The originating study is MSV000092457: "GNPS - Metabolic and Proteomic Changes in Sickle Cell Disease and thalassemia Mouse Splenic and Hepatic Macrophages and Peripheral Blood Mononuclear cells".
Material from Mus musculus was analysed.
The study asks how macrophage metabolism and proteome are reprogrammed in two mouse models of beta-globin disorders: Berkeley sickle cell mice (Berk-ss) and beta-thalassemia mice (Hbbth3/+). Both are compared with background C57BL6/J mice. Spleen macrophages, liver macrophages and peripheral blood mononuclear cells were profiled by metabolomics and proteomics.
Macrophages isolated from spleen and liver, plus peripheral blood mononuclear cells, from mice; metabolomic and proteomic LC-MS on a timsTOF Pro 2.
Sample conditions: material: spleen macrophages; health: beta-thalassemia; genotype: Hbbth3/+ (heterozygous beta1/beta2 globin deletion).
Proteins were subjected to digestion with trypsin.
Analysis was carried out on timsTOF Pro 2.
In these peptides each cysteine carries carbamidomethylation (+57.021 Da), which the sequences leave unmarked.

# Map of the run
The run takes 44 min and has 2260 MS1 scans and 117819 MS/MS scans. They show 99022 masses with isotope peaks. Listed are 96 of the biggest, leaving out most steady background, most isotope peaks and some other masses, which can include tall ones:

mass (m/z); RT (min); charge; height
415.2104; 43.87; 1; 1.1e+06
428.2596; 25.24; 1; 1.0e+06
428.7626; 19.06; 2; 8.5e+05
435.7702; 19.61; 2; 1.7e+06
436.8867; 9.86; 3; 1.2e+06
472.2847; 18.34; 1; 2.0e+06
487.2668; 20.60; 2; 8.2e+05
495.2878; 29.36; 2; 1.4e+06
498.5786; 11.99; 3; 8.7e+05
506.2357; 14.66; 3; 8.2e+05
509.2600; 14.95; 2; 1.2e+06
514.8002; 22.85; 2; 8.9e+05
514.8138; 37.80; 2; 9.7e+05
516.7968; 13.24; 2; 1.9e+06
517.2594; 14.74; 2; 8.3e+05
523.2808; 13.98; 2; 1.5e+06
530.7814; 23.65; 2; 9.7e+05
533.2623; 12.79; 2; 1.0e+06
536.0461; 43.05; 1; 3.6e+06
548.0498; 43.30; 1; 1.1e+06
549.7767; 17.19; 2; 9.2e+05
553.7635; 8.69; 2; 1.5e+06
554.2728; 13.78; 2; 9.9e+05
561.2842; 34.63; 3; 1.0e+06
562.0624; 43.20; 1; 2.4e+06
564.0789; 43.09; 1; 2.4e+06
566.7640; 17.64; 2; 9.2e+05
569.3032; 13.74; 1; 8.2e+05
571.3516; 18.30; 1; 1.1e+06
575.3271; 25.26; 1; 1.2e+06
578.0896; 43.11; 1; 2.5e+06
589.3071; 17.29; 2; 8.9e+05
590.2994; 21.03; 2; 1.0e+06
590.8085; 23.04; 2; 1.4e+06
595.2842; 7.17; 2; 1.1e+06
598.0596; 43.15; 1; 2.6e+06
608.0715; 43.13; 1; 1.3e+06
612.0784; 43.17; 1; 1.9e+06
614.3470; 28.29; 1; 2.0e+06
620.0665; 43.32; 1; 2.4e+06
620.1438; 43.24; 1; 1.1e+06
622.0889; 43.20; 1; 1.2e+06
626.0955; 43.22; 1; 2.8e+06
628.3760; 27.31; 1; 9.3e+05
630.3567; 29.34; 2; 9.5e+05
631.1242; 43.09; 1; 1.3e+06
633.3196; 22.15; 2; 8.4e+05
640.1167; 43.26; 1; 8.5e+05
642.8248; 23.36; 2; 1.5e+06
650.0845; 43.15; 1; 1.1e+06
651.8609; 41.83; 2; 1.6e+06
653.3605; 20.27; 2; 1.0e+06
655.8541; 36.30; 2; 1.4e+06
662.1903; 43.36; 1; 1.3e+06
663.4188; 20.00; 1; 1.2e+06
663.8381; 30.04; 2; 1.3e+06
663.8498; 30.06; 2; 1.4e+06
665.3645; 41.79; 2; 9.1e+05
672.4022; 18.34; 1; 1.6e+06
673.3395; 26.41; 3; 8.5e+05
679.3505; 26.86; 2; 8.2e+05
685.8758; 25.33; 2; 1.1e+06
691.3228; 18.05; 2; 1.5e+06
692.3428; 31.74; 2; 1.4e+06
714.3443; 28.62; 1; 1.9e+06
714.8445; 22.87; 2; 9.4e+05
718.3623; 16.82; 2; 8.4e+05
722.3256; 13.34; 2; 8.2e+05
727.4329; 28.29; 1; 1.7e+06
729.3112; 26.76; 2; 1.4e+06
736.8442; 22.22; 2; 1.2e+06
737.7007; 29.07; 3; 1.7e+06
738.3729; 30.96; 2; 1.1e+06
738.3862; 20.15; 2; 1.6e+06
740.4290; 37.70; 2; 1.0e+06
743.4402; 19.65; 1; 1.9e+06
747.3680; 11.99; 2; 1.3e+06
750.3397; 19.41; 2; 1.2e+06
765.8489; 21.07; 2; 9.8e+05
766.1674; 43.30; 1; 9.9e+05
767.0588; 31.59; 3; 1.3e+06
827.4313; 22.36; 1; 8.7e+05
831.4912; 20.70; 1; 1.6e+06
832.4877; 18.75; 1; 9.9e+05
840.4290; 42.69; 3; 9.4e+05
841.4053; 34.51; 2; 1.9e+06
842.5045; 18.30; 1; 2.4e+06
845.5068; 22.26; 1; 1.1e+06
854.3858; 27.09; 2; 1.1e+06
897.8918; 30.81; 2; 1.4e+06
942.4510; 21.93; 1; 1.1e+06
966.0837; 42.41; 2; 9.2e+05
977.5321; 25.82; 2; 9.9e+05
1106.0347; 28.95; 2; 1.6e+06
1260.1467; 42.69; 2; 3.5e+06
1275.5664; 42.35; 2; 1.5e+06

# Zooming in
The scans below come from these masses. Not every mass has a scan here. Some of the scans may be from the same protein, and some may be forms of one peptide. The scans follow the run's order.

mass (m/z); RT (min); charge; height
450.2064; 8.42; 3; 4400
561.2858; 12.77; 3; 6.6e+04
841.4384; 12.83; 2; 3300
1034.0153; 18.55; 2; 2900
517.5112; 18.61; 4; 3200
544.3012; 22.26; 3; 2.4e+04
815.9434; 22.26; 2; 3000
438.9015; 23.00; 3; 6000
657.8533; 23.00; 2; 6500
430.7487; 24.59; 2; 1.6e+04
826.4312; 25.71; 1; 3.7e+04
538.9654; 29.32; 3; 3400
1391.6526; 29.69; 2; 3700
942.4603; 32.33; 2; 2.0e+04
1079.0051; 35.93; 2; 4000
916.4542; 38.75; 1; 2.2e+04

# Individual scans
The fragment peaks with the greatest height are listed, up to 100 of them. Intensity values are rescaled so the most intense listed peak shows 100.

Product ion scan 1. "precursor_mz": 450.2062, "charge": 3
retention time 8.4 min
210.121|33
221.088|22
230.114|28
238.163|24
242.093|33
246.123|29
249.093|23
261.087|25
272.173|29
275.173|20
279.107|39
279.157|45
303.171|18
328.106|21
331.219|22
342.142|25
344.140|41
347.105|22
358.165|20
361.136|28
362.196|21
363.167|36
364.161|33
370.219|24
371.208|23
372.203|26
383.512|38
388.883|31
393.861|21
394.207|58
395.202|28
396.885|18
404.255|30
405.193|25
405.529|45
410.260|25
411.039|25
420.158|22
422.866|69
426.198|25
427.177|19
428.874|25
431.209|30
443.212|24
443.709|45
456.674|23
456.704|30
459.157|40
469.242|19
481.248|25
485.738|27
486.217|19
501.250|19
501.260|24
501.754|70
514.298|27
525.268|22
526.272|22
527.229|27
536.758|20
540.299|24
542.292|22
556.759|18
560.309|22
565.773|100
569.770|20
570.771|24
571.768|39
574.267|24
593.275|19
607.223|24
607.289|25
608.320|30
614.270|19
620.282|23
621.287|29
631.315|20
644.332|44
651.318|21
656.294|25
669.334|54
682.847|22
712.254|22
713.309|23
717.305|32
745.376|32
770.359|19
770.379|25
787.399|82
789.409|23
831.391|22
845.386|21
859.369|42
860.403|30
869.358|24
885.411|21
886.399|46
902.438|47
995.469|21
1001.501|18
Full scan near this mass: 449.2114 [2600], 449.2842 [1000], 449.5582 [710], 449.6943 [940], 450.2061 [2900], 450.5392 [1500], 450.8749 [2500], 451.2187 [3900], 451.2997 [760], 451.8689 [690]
Peak labels: {"272.173": "y2", "279.157": "y4(2+)", "787.399": "y6", "394.207": "y6(2+)", "902.438": "y7", "1001.501": "y8", "501.250": "y8(2+)", "565.773": "y9(2+)", "410.260": "y3-H2O", "540.299": "y4-NH3", "669.334": "y5-NH3", "770.379": "y6-NH3", "885.411": "y7-NH3", "443.212": "y7-NH3(2+)", "556.759": "y9-H2O(2+)", "428.874": "precursor-CH4SO(3+)"}
Ranking:
1. AM(ox)EVDTEERPR [very high]

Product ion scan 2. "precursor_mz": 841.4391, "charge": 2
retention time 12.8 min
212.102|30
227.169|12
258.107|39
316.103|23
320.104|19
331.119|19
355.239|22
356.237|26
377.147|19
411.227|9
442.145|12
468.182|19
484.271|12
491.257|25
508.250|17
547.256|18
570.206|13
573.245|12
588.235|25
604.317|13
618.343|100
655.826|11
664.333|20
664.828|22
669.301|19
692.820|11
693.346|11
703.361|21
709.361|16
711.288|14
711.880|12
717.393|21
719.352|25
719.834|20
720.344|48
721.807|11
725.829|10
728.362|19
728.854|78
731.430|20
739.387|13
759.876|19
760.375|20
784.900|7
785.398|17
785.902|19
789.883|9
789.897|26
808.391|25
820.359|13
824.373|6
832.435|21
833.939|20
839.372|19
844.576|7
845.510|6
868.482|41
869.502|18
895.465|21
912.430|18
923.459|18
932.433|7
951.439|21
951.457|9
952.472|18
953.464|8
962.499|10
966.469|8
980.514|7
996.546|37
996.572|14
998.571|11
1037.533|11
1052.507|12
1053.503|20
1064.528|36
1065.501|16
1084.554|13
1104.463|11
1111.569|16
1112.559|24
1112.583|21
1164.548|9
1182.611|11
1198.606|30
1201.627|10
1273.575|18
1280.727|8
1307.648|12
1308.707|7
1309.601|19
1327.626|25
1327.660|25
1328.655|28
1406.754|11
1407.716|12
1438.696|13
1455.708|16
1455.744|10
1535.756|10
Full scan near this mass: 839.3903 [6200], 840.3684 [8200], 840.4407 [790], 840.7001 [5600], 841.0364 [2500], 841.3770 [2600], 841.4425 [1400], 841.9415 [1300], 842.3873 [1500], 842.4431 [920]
Peak labels: {"618.343": "y5", "731.430": "y6", "868.482": "y7", "996.546": "y8", "1111.569": "y9", "1198.606": "y10", "1327.660": "y11", "664.333": "y11(2+)", "1455.708": "y12", "728.362": "y12(2+)", "784.900": "y13(2+)", "355.239": "b3", "484.271": "b4", "951.457": "b8", "1064.528": "b9", "1307.648": "b11", "1406.754": "b12", "1535.756": "b13", "655.826": "y11-NH3(2+)", "1438.696": "y12-NH3", "719.352": "y12-H2O(2+)", "719.834": "y12-NH3(2+)", "669.301": "b6-NH3", "759.876": "b13-NH3(2+)", "923.459": "a8", "832.435": "precursor-H2O(2+)", "468.182": "int. SDQH", "760.375": "b13-NH3(2+)+i", "1328.655": "y11+i"}
Ranking:
1. LIQESDQHLKDVEK [very high]

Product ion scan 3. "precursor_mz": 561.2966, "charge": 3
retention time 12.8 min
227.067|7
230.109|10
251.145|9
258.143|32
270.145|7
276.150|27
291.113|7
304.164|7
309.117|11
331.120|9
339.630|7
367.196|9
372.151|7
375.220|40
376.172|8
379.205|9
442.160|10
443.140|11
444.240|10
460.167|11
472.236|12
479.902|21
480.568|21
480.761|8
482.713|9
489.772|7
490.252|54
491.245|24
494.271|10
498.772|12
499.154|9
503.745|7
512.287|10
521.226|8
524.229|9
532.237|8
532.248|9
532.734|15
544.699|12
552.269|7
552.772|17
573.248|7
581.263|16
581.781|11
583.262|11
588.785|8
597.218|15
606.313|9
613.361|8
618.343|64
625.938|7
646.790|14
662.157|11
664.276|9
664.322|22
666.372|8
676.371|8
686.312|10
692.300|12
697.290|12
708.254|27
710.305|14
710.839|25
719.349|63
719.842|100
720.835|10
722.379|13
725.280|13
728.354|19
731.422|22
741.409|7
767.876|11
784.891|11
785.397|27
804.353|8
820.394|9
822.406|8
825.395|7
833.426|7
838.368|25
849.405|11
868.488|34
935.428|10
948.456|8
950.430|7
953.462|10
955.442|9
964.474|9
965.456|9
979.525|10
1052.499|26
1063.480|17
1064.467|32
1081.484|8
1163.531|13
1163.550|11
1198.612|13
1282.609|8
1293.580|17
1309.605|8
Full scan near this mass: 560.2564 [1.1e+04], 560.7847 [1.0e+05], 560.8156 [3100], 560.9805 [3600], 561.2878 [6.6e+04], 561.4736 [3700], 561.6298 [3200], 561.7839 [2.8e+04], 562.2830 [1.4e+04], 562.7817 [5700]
The same neutral mass as scan 2, at another charge and at about the same time. Shared peaks include that scan's y5, y6, y7, y10, y11(2+), y12(2+) and y13(2+).
Peak labels: {"276.150": "y2", "375.220": "y3", "490.252": "y4", "618.343": "y5", "731.422": "y6", "868.488": "y7", "498.772": "y8(2+)", "1198.612": "y10", "664.322": "y11(2+)", "728.354": "y12(2+)", "784.891": "y13(2+)", "258.143": "y2-H2O", "472.236": "y4-H2O", "979.525": "y8-NH3", "489.772": "y8-H2O(2+)", "1309.605": "y11-H2O", "719.349": "y12-H2O(2+)", "719.842": "y12-NH3(2+)", "331.120": "int. SDQ", "379.205": "int. QHL", "460.167": "int. QESD", "494.271": "int. HLKD"}
Ranking:
1. LIQESDQHLKDVEK [very high]

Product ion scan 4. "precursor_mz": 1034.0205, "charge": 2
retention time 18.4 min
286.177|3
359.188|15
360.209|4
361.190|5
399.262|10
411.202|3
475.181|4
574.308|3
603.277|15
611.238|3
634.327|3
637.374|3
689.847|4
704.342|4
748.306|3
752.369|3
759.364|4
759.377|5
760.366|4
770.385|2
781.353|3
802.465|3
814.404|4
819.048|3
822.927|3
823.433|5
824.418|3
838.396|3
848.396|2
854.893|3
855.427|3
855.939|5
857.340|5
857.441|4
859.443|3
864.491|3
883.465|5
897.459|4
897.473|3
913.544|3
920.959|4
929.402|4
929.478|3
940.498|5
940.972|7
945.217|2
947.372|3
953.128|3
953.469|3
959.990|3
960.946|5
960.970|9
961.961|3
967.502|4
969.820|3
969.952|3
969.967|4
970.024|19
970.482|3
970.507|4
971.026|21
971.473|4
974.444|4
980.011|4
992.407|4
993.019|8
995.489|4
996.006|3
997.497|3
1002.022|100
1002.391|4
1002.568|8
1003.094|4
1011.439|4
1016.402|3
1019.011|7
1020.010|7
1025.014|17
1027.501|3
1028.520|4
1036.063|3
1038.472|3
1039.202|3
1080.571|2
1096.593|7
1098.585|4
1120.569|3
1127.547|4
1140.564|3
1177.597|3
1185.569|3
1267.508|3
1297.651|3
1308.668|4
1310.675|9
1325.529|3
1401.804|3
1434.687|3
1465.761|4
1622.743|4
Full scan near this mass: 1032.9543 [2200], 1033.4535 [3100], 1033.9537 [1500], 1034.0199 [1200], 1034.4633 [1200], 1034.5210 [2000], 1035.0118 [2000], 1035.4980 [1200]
Peak labels: {"359.188": "y3", "603.277": "y5", "759.377": "y7", "1127.547": "y10", "1297.651": "y12", "1434.687": "y13", "940.972": "y17(2+)", "286.177": "b3", "399.262": "b4", "770.385": "b7", "883.465": "b8", "940.498": "b9", "1096.593": "b10", "1308.668": "b12", "960.970": "b18(2+)", "1120.569": "y11-CH4SO", "752.369": "b7-H2O", "1002.022": "precursor-CH4SO(2+)", "1025.014": "precursor-H2O(2+)"}
Ranking:
1. SVVLM(ox)SHLGRPDGVPM(ox)PDK [very high]

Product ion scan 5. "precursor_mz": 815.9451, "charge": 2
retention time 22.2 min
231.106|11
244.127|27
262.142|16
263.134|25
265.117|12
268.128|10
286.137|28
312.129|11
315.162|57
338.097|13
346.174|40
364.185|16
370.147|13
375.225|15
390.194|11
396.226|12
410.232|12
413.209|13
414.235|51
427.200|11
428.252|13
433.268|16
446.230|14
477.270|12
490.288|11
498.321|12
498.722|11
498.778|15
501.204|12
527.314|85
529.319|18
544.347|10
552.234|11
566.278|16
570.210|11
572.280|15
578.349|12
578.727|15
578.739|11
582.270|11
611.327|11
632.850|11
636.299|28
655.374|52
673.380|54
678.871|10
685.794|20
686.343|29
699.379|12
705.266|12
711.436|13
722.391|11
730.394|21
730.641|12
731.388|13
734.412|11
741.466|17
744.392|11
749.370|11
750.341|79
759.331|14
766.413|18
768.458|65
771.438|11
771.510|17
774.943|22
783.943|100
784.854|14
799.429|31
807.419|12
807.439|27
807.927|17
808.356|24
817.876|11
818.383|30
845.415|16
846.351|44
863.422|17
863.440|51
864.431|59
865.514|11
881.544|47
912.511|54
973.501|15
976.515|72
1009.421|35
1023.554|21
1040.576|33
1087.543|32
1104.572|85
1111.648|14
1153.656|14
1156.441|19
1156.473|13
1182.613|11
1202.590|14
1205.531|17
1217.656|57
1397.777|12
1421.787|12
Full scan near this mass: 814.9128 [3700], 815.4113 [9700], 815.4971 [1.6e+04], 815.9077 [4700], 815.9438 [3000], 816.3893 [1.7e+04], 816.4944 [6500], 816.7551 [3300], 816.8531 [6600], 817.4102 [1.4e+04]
Peak labels: {"262.142": "y2", "375.225": "y3", "636.299": "y5", "750.341": "y6", "863.422": "y7", "976.515": "y8", "1104.572": "y9", "1217.656": "y10", "673.380": "y11(2+)", "766.413": "y13(2+)", "286.137": "b3", "414.235": "b4", "527.314": "b5", "655.374": "b6", "768.458": "b7", "881.544": "b8", "244.127": "y2-H2O", "686.343": "y6-CH4SO", "799.429": "y7-CH4SO", "845.415": "y7-H2O", "912.511": "y8-CH4SO", "1040.576": "y9-CH4SO", "1087.543": "y9-NH3", "1153.656": "y10-CH4SO", "722.391": "y12-NH3(2+)", "734.412": "y13-CH4SO(2+)", "268.128": "b3-H2O", "396.226": "b4-H2O", "783.943": "precursor-CH4SO(2+)", "807.439": "precursor-NH3(2+)", "428.252": "int. ADKI"}
Ranking:
1. VADKIQLINNM(ox)LDK [very high]

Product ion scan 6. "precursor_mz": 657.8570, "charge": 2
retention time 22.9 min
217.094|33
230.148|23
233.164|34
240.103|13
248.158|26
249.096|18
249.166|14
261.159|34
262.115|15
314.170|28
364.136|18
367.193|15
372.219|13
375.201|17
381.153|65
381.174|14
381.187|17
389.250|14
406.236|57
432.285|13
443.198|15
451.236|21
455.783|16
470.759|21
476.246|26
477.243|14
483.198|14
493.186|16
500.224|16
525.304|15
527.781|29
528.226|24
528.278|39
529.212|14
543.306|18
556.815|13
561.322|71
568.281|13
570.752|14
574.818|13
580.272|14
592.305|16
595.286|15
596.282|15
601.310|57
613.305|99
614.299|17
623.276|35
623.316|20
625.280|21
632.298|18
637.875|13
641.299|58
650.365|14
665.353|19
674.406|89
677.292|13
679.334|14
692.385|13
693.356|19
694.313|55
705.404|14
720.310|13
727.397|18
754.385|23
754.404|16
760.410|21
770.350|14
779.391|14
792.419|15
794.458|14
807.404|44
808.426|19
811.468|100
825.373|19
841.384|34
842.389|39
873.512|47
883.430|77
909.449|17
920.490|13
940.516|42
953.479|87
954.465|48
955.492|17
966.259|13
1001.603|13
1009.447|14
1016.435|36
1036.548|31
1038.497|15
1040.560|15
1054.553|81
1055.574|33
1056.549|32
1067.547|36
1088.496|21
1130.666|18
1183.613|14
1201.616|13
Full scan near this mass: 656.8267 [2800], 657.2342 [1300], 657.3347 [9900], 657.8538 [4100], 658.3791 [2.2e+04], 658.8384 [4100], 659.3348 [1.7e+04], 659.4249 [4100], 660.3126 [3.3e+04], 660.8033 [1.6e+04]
Peak labels: {"248.158": "y2", "432.285": "y4", "561.322": "y5", "674.406": "y6", "811.468": "y7", "406.236": "y7(2+)", "940.516": "y8", "470.759": "y8(2+)", "1054.553": "y9", "527.781": "y9(2+)", "1201.616": "y10", "601.310": "y10(2+)", "261.159": "b2", "375.201": "b3", "641.299": "b5", "754.385": "b6", "883.430": "b7", "954.465": "b8", "1067.547": "b9", "230.148": "y2-H2O", "543.306": "y5-H2O", "1036.548": "y9-H2O", "1183.613": "y10-H2O", "592.305": "y10-H2O(2+)", "233.164": "a2", "613.305": "a5", "314.170": "int. IEA", "381.153": "int. NEH"}
Ranking:
1. LFNEHIEALTK [very high]

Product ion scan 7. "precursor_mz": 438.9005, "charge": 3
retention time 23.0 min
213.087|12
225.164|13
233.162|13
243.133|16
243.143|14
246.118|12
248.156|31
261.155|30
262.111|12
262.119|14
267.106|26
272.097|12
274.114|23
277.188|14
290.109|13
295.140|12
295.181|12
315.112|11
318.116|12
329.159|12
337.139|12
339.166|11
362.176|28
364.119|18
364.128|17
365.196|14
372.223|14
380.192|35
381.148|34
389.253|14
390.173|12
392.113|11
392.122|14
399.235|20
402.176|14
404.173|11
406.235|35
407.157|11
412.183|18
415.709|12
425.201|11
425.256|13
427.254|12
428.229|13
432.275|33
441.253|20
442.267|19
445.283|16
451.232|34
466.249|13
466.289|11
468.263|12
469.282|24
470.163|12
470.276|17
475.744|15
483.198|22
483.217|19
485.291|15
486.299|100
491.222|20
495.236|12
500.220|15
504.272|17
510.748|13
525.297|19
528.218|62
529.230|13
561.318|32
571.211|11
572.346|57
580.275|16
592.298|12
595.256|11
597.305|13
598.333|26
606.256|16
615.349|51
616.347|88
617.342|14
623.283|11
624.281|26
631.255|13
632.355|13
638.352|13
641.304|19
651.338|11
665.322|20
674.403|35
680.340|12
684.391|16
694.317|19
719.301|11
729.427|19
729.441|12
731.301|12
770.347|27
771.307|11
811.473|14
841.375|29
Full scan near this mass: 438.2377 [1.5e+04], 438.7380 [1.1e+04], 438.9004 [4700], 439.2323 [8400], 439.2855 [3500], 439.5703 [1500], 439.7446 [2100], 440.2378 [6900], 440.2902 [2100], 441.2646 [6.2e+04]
The same neutral mass as scan 6, in a different charge state and at about the same time. Recurring here: scan 6's b2, b5, y2, y4, y5, y6, y7 and y7(2+).
Peak labels: {"248.156": "y2", "432.275": "y4", "561.318": "y5", "674.403": "y6", "811.473": "y7", "406.235": "y7(2+)", "261.155": "b2", "641.304": "b5", "592.298": "y10-H2O(2+)", "243.143": "b2-H2O", "623.283": "b5-H2O", "624.281": "b5-NH3", "233.162": "a2"}
Ranking:
1. LFNEHIEALTK [high]

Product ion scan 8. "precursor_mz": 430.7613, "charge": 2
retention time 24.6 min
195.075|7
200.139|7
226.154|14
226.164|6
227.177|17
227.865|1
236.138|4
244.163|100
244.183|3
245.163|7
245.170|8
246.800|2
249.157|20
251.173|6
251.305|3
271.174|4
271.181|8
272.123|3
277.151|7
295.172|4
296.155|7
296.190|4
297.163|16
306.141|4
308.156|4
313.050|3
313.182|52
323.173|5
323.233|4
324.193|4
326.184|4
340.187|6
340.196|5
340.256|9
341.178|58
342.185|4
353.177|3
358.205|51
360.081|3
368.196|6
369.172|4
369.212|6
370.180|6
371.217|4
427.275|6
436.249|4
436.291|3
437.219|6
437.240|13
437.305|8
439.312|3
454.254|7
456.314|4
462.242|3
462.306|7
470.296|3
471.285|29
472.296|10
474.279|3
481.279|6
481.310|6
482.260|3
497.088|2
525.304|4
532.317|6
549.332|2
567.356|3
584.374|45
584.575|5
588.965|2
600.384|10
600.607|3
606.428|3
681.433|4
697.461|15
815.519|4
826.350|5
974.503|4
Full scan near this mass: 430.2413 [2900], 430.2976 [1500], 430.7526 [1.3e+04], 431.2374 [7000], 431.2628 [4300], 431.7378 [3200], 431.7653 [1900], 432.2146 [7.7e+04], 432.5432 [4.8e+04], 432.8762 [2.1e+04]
Peak labels: {"244.163": "y2", "358.205": "y3", "471.285": "y4", "584.374": "y5", "697.461": "y6", "277.151": "b2", "226.154": "y2-H2O", "340.196": "y3-H2O", "341.178": "y3-NH3", "454.254": "y4-NH3", "567.356": "y5-NH3", "249.157": "a2", "340.256": "int. LLL"}
Ranking:
1. YLLLNPK [high]

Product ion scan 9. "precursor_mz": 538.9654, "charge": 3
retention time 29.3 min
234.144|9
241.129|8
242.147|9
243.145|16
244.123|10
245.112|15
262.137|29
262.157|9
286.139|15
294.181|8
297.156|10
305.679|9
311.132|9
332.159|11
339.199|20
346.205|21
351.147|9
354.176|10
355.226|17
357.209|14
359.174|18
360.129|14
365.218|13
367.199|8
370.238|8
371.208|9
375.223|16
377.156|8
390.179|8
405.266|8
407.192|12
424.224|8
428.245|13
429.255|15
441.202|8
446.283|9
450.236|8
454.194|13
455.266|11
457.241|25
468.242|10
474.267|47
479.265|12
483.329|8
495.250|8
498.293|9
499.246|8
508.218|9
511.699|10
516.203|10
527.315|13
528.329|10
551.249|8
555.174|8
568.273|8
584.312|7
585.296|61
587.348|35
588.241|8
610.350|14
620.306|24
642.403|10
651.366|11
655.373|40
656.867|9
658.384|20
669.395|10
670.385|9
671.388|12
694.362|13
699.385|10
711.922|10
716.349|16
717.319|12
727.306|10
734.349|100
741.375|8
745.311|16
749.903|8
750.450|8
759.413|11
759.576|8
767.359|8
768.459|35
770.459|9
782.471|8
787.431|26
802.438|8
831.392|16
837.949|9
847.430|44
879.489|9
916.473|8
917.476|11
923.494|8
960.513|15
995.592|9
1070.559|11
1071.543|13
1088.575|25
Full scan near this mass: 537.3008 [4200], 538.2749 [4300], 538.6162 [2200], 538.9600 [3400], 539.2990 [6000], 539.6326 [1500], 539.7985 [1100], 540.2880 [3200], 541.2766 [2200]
Against scan 5, the neutral mass is about 16.00 Da lighter. The peaks in common include that scan's b3, b5, b6, b7, y2 and y3. Shifted by that mass: that scan's y5 to 620.306, y6 to 734.349, y7 to 847.430, y8 to 960.513, y9 to 1088.575.
Peak labels: {"262.137": "y2", "375.223": "y3", "620.306": "y5", "734.349": "y6", "847.430": "y7", "424.224": "y7(2+)", "960.513": "y8", "1088.575": "y9", "286.139": "b3", "527.315": "b5", "655.373": "b6", "768.459": "b7", "995.592": "b9", "498.293": "b9(2+)", "245.112": "y2-NH3", "357.209": "y3-H2O", "717.319": "y6-NH3", "1070.559": "y9-H2O", "1071.543": "y9-NH3", "656.867": "y11-NH3(2+)", "749.903": "y13-NH3(2+)", "750.450": "b7-H2O", "359.174": "int. NML", "360.129": "int. NNM", "483.329": "int. KIQL"}
Ranking:
1. VADKIQLINNMLDK [very high]
Likely interfering peptide: NKLNDLEEALQQAK, charge 3, m/z 538.62; its peaks: b2 243.145, y3 346.205, y4 474.267, b5 585.296, y5 587.348, y6 658.384, y7 787.431, y8 916.473

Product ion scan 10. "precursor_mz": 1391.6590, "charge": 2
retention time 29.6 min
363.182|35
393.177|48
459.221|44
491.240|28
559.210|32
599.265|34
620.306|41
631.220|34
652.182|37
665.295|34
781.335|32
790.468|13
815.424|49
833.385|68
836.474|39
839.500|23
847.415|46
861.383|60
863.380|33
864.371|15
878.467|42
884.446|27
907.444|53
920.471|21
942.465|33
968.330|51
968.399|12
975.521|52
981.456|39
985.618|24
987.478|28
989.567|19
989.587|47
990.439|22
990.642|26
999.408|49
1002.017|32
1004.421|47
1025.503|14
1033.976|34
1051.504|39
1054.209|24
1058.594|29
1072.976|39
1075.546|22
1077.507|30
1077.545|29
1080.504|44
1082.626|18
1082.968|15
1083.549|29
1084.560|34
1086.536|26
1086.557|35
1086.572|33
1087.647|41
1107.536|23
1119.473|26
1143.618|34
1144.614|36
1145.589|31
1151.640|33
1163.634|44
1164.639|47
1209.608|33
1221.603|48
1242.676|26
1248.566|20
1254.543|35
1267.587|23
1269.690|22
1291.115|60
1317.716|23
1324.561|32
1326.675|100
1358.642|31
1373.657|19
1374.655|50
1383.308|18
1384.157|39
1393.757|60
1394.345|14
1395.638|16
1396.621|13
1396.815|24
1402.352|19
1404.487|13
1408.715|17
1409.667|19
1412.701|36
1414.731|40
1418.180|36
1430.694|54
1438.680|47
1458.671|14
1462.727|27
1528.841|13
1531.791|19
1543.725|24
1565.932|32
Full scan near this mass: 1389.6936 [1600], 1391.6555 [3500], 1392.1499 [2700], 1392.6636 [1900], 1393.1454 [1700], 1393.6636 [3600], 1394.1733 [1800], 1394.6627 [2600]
Peak labels: {"363.182": "y3", "491.240": "y4", "975.521": "y9", "1143.618": "y11", "1242.676": "y12", "861.383": "b8", "1002.017": "y18-H2O(2+)", "631.220": "b6-H2O", "990.439": "b9-H2O", "1119.473": "b10-H2O", "833.385": "a8", "1144.614": "y11+i"}
Ranking:
1. GSNTCELVFEDCKVPAANVLSQESK [moderate]

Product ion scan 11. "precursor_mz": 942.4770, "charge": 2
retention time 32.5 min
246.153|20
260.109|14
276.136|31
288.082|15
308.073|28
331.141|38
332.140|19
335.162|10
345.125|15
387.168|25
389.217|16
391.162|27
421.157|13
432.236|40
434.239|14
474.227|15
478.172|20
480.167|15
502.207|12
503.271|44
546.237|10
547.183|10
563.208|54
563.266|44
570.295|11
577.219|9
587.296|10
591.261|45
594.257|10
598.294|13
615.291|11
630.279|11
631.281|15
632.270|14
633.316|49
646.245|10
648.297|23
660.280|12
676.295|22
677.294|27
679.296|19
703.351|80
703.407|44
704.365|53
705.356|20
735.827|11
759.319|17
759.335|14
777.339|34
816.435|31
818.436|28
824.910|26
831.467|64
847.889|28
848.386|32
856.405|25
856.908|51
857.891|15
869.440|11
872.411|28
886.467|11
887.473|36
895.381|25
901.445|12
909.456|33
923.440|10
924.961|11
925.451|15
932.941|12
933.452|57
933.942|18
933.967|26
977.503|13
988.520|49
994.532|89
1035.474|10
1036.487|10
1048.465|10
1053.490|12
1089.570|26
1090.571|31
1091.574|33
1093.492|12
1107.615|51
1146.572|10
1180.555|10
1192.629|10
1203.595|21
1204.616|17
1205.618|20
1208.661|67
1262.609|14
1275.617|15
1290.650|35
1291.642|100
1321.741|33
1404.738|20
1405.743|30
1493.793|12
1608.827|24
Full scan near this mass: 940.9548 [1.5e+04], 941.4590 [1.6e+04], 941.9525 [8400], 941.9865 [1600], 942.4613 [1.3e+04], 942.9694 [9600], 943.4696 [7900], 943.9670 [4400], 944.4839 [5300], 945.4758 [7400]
Peak labels: {"246.153": "y2", "1208.661": "y11", "1493.793": "y13", "1608.827": "y14", "276.136": "b2", "391.162": "b3", "676.295": "b5", "933.452": "precursor-H2O(2+)", "933.967": "precursor-NH3(2+)"}
Ranking:
1. M(ox)KDREALFNEFVAAAR [high]
Likely interfering peptide: AVCM(ox)LSNTTAIAEAWAR, charge 2, m/z 940.95; its peaks: b3 331.141, y3 432.236, b4 478.172, y4 503.271, b5 591.261, y6 703.351, y7 816.435, y8 887.473, y9 988.520

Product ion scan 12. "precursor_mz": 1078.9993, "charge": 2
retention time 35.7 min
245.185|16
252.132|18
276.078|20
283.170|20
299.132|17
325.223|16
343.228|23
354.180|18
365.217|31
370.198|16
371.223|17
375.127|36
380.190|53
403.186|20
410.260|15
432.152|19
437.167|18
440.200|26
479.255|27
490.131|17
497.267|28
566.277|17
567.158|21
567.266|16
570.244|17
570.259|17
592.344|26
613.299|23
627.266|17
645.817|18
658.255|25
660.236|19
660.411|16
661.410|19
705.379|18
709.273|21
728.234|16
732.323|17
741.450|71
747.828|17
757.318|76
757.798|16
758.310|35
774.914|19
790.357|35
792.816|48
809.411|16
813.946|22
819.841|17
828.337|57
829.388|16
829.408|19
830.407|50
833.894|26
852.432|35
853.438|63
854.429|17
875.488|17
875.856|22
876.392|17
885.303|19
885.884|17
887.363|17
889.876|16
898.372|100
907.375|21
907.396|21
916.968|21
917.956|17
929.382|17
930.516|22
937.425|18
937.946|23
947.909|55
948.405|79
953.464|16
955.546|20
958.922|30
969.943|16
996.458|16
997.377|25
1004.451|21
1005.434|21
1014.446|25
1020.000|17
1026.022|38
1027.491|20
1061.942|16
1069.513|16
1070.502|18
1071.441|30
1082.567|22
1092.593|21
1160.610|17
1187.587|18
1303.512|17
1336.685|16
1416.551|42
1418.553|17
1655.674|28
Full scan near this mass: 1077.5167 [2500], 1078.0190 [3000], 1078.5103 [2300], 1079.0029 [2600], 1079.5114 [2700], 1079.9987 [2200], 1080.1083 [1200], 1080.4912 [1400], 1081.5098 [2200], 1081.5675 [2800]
Peak labels: {"245.185": "y2", "741.450": "y8", "432.152": "b4", "658.255": "b6", "757.318": "b7", "1071.441": "b10", "1416.551": "b13", "1655.674": "b16"}
Ranking:
1. DCVGPEVENACANPAAGTVIL [high]

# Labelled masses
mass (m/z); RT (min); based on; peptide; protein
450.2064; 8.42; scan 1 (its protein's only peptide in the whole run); AM(ox)EVDTEERPR; Nop16 (rests on one peptide)
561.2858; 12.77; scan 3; LIQESDQHLKDVEK; Tcerg1
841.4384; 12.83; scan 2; LIQESDQHLKDVEK; Tcerg1
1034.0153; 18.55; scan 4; SVVLM(ox)SHLGRPDGVPM(ox)PDK; Pgk1
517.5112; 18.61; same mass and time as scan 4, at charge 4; SVVLM(ox)SHLGRPDGVPM(ox)PDK; Pgk1
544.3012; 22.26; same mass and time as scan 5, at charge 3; VADKIQLINNM(ox)LDK; Pgk1
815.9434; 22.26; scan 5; VADKIQLINNM(ox)LDK; Pgk1
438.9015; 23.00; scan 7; LFNEHIEALTK; Tcerg1
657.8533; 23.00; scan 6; LFNEHIEALTK; Tcerg1
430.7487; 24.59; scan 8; YLLLNPK; Tcerg1
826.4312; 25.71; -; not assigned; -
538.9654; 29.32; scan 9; VADKIQLINNMLDK; Pgk1
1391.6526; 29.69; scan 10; GSNTCELVFEDCKVPAANVLSQESK (uncertain); Ivd, if the peptide is right
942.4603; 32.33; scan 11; M(ox)KDREALFNEFVAAAR; Tcerg1
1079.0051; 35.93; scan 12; DCVGPEVENACANPAAGTVIL; Pgk1
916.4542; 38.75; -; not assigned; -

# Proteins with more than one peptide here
- Scans 2, 3, 6, 7, 8 and 11: 4 peptides of Transcription elongation regulator 1 (Tcerg1, Q8CGF7). These scans cover residues 696-702, 768-783, 947-957 and 1038-1051 of its 1100 residues.
- Scans 4, 5, 9 and 12: 3 peptides of Phosphoglycerate kinase 1 (Pgk1, P09411). These scans cover residues 57-75, 98-118 and 217-230 of its 417 residues.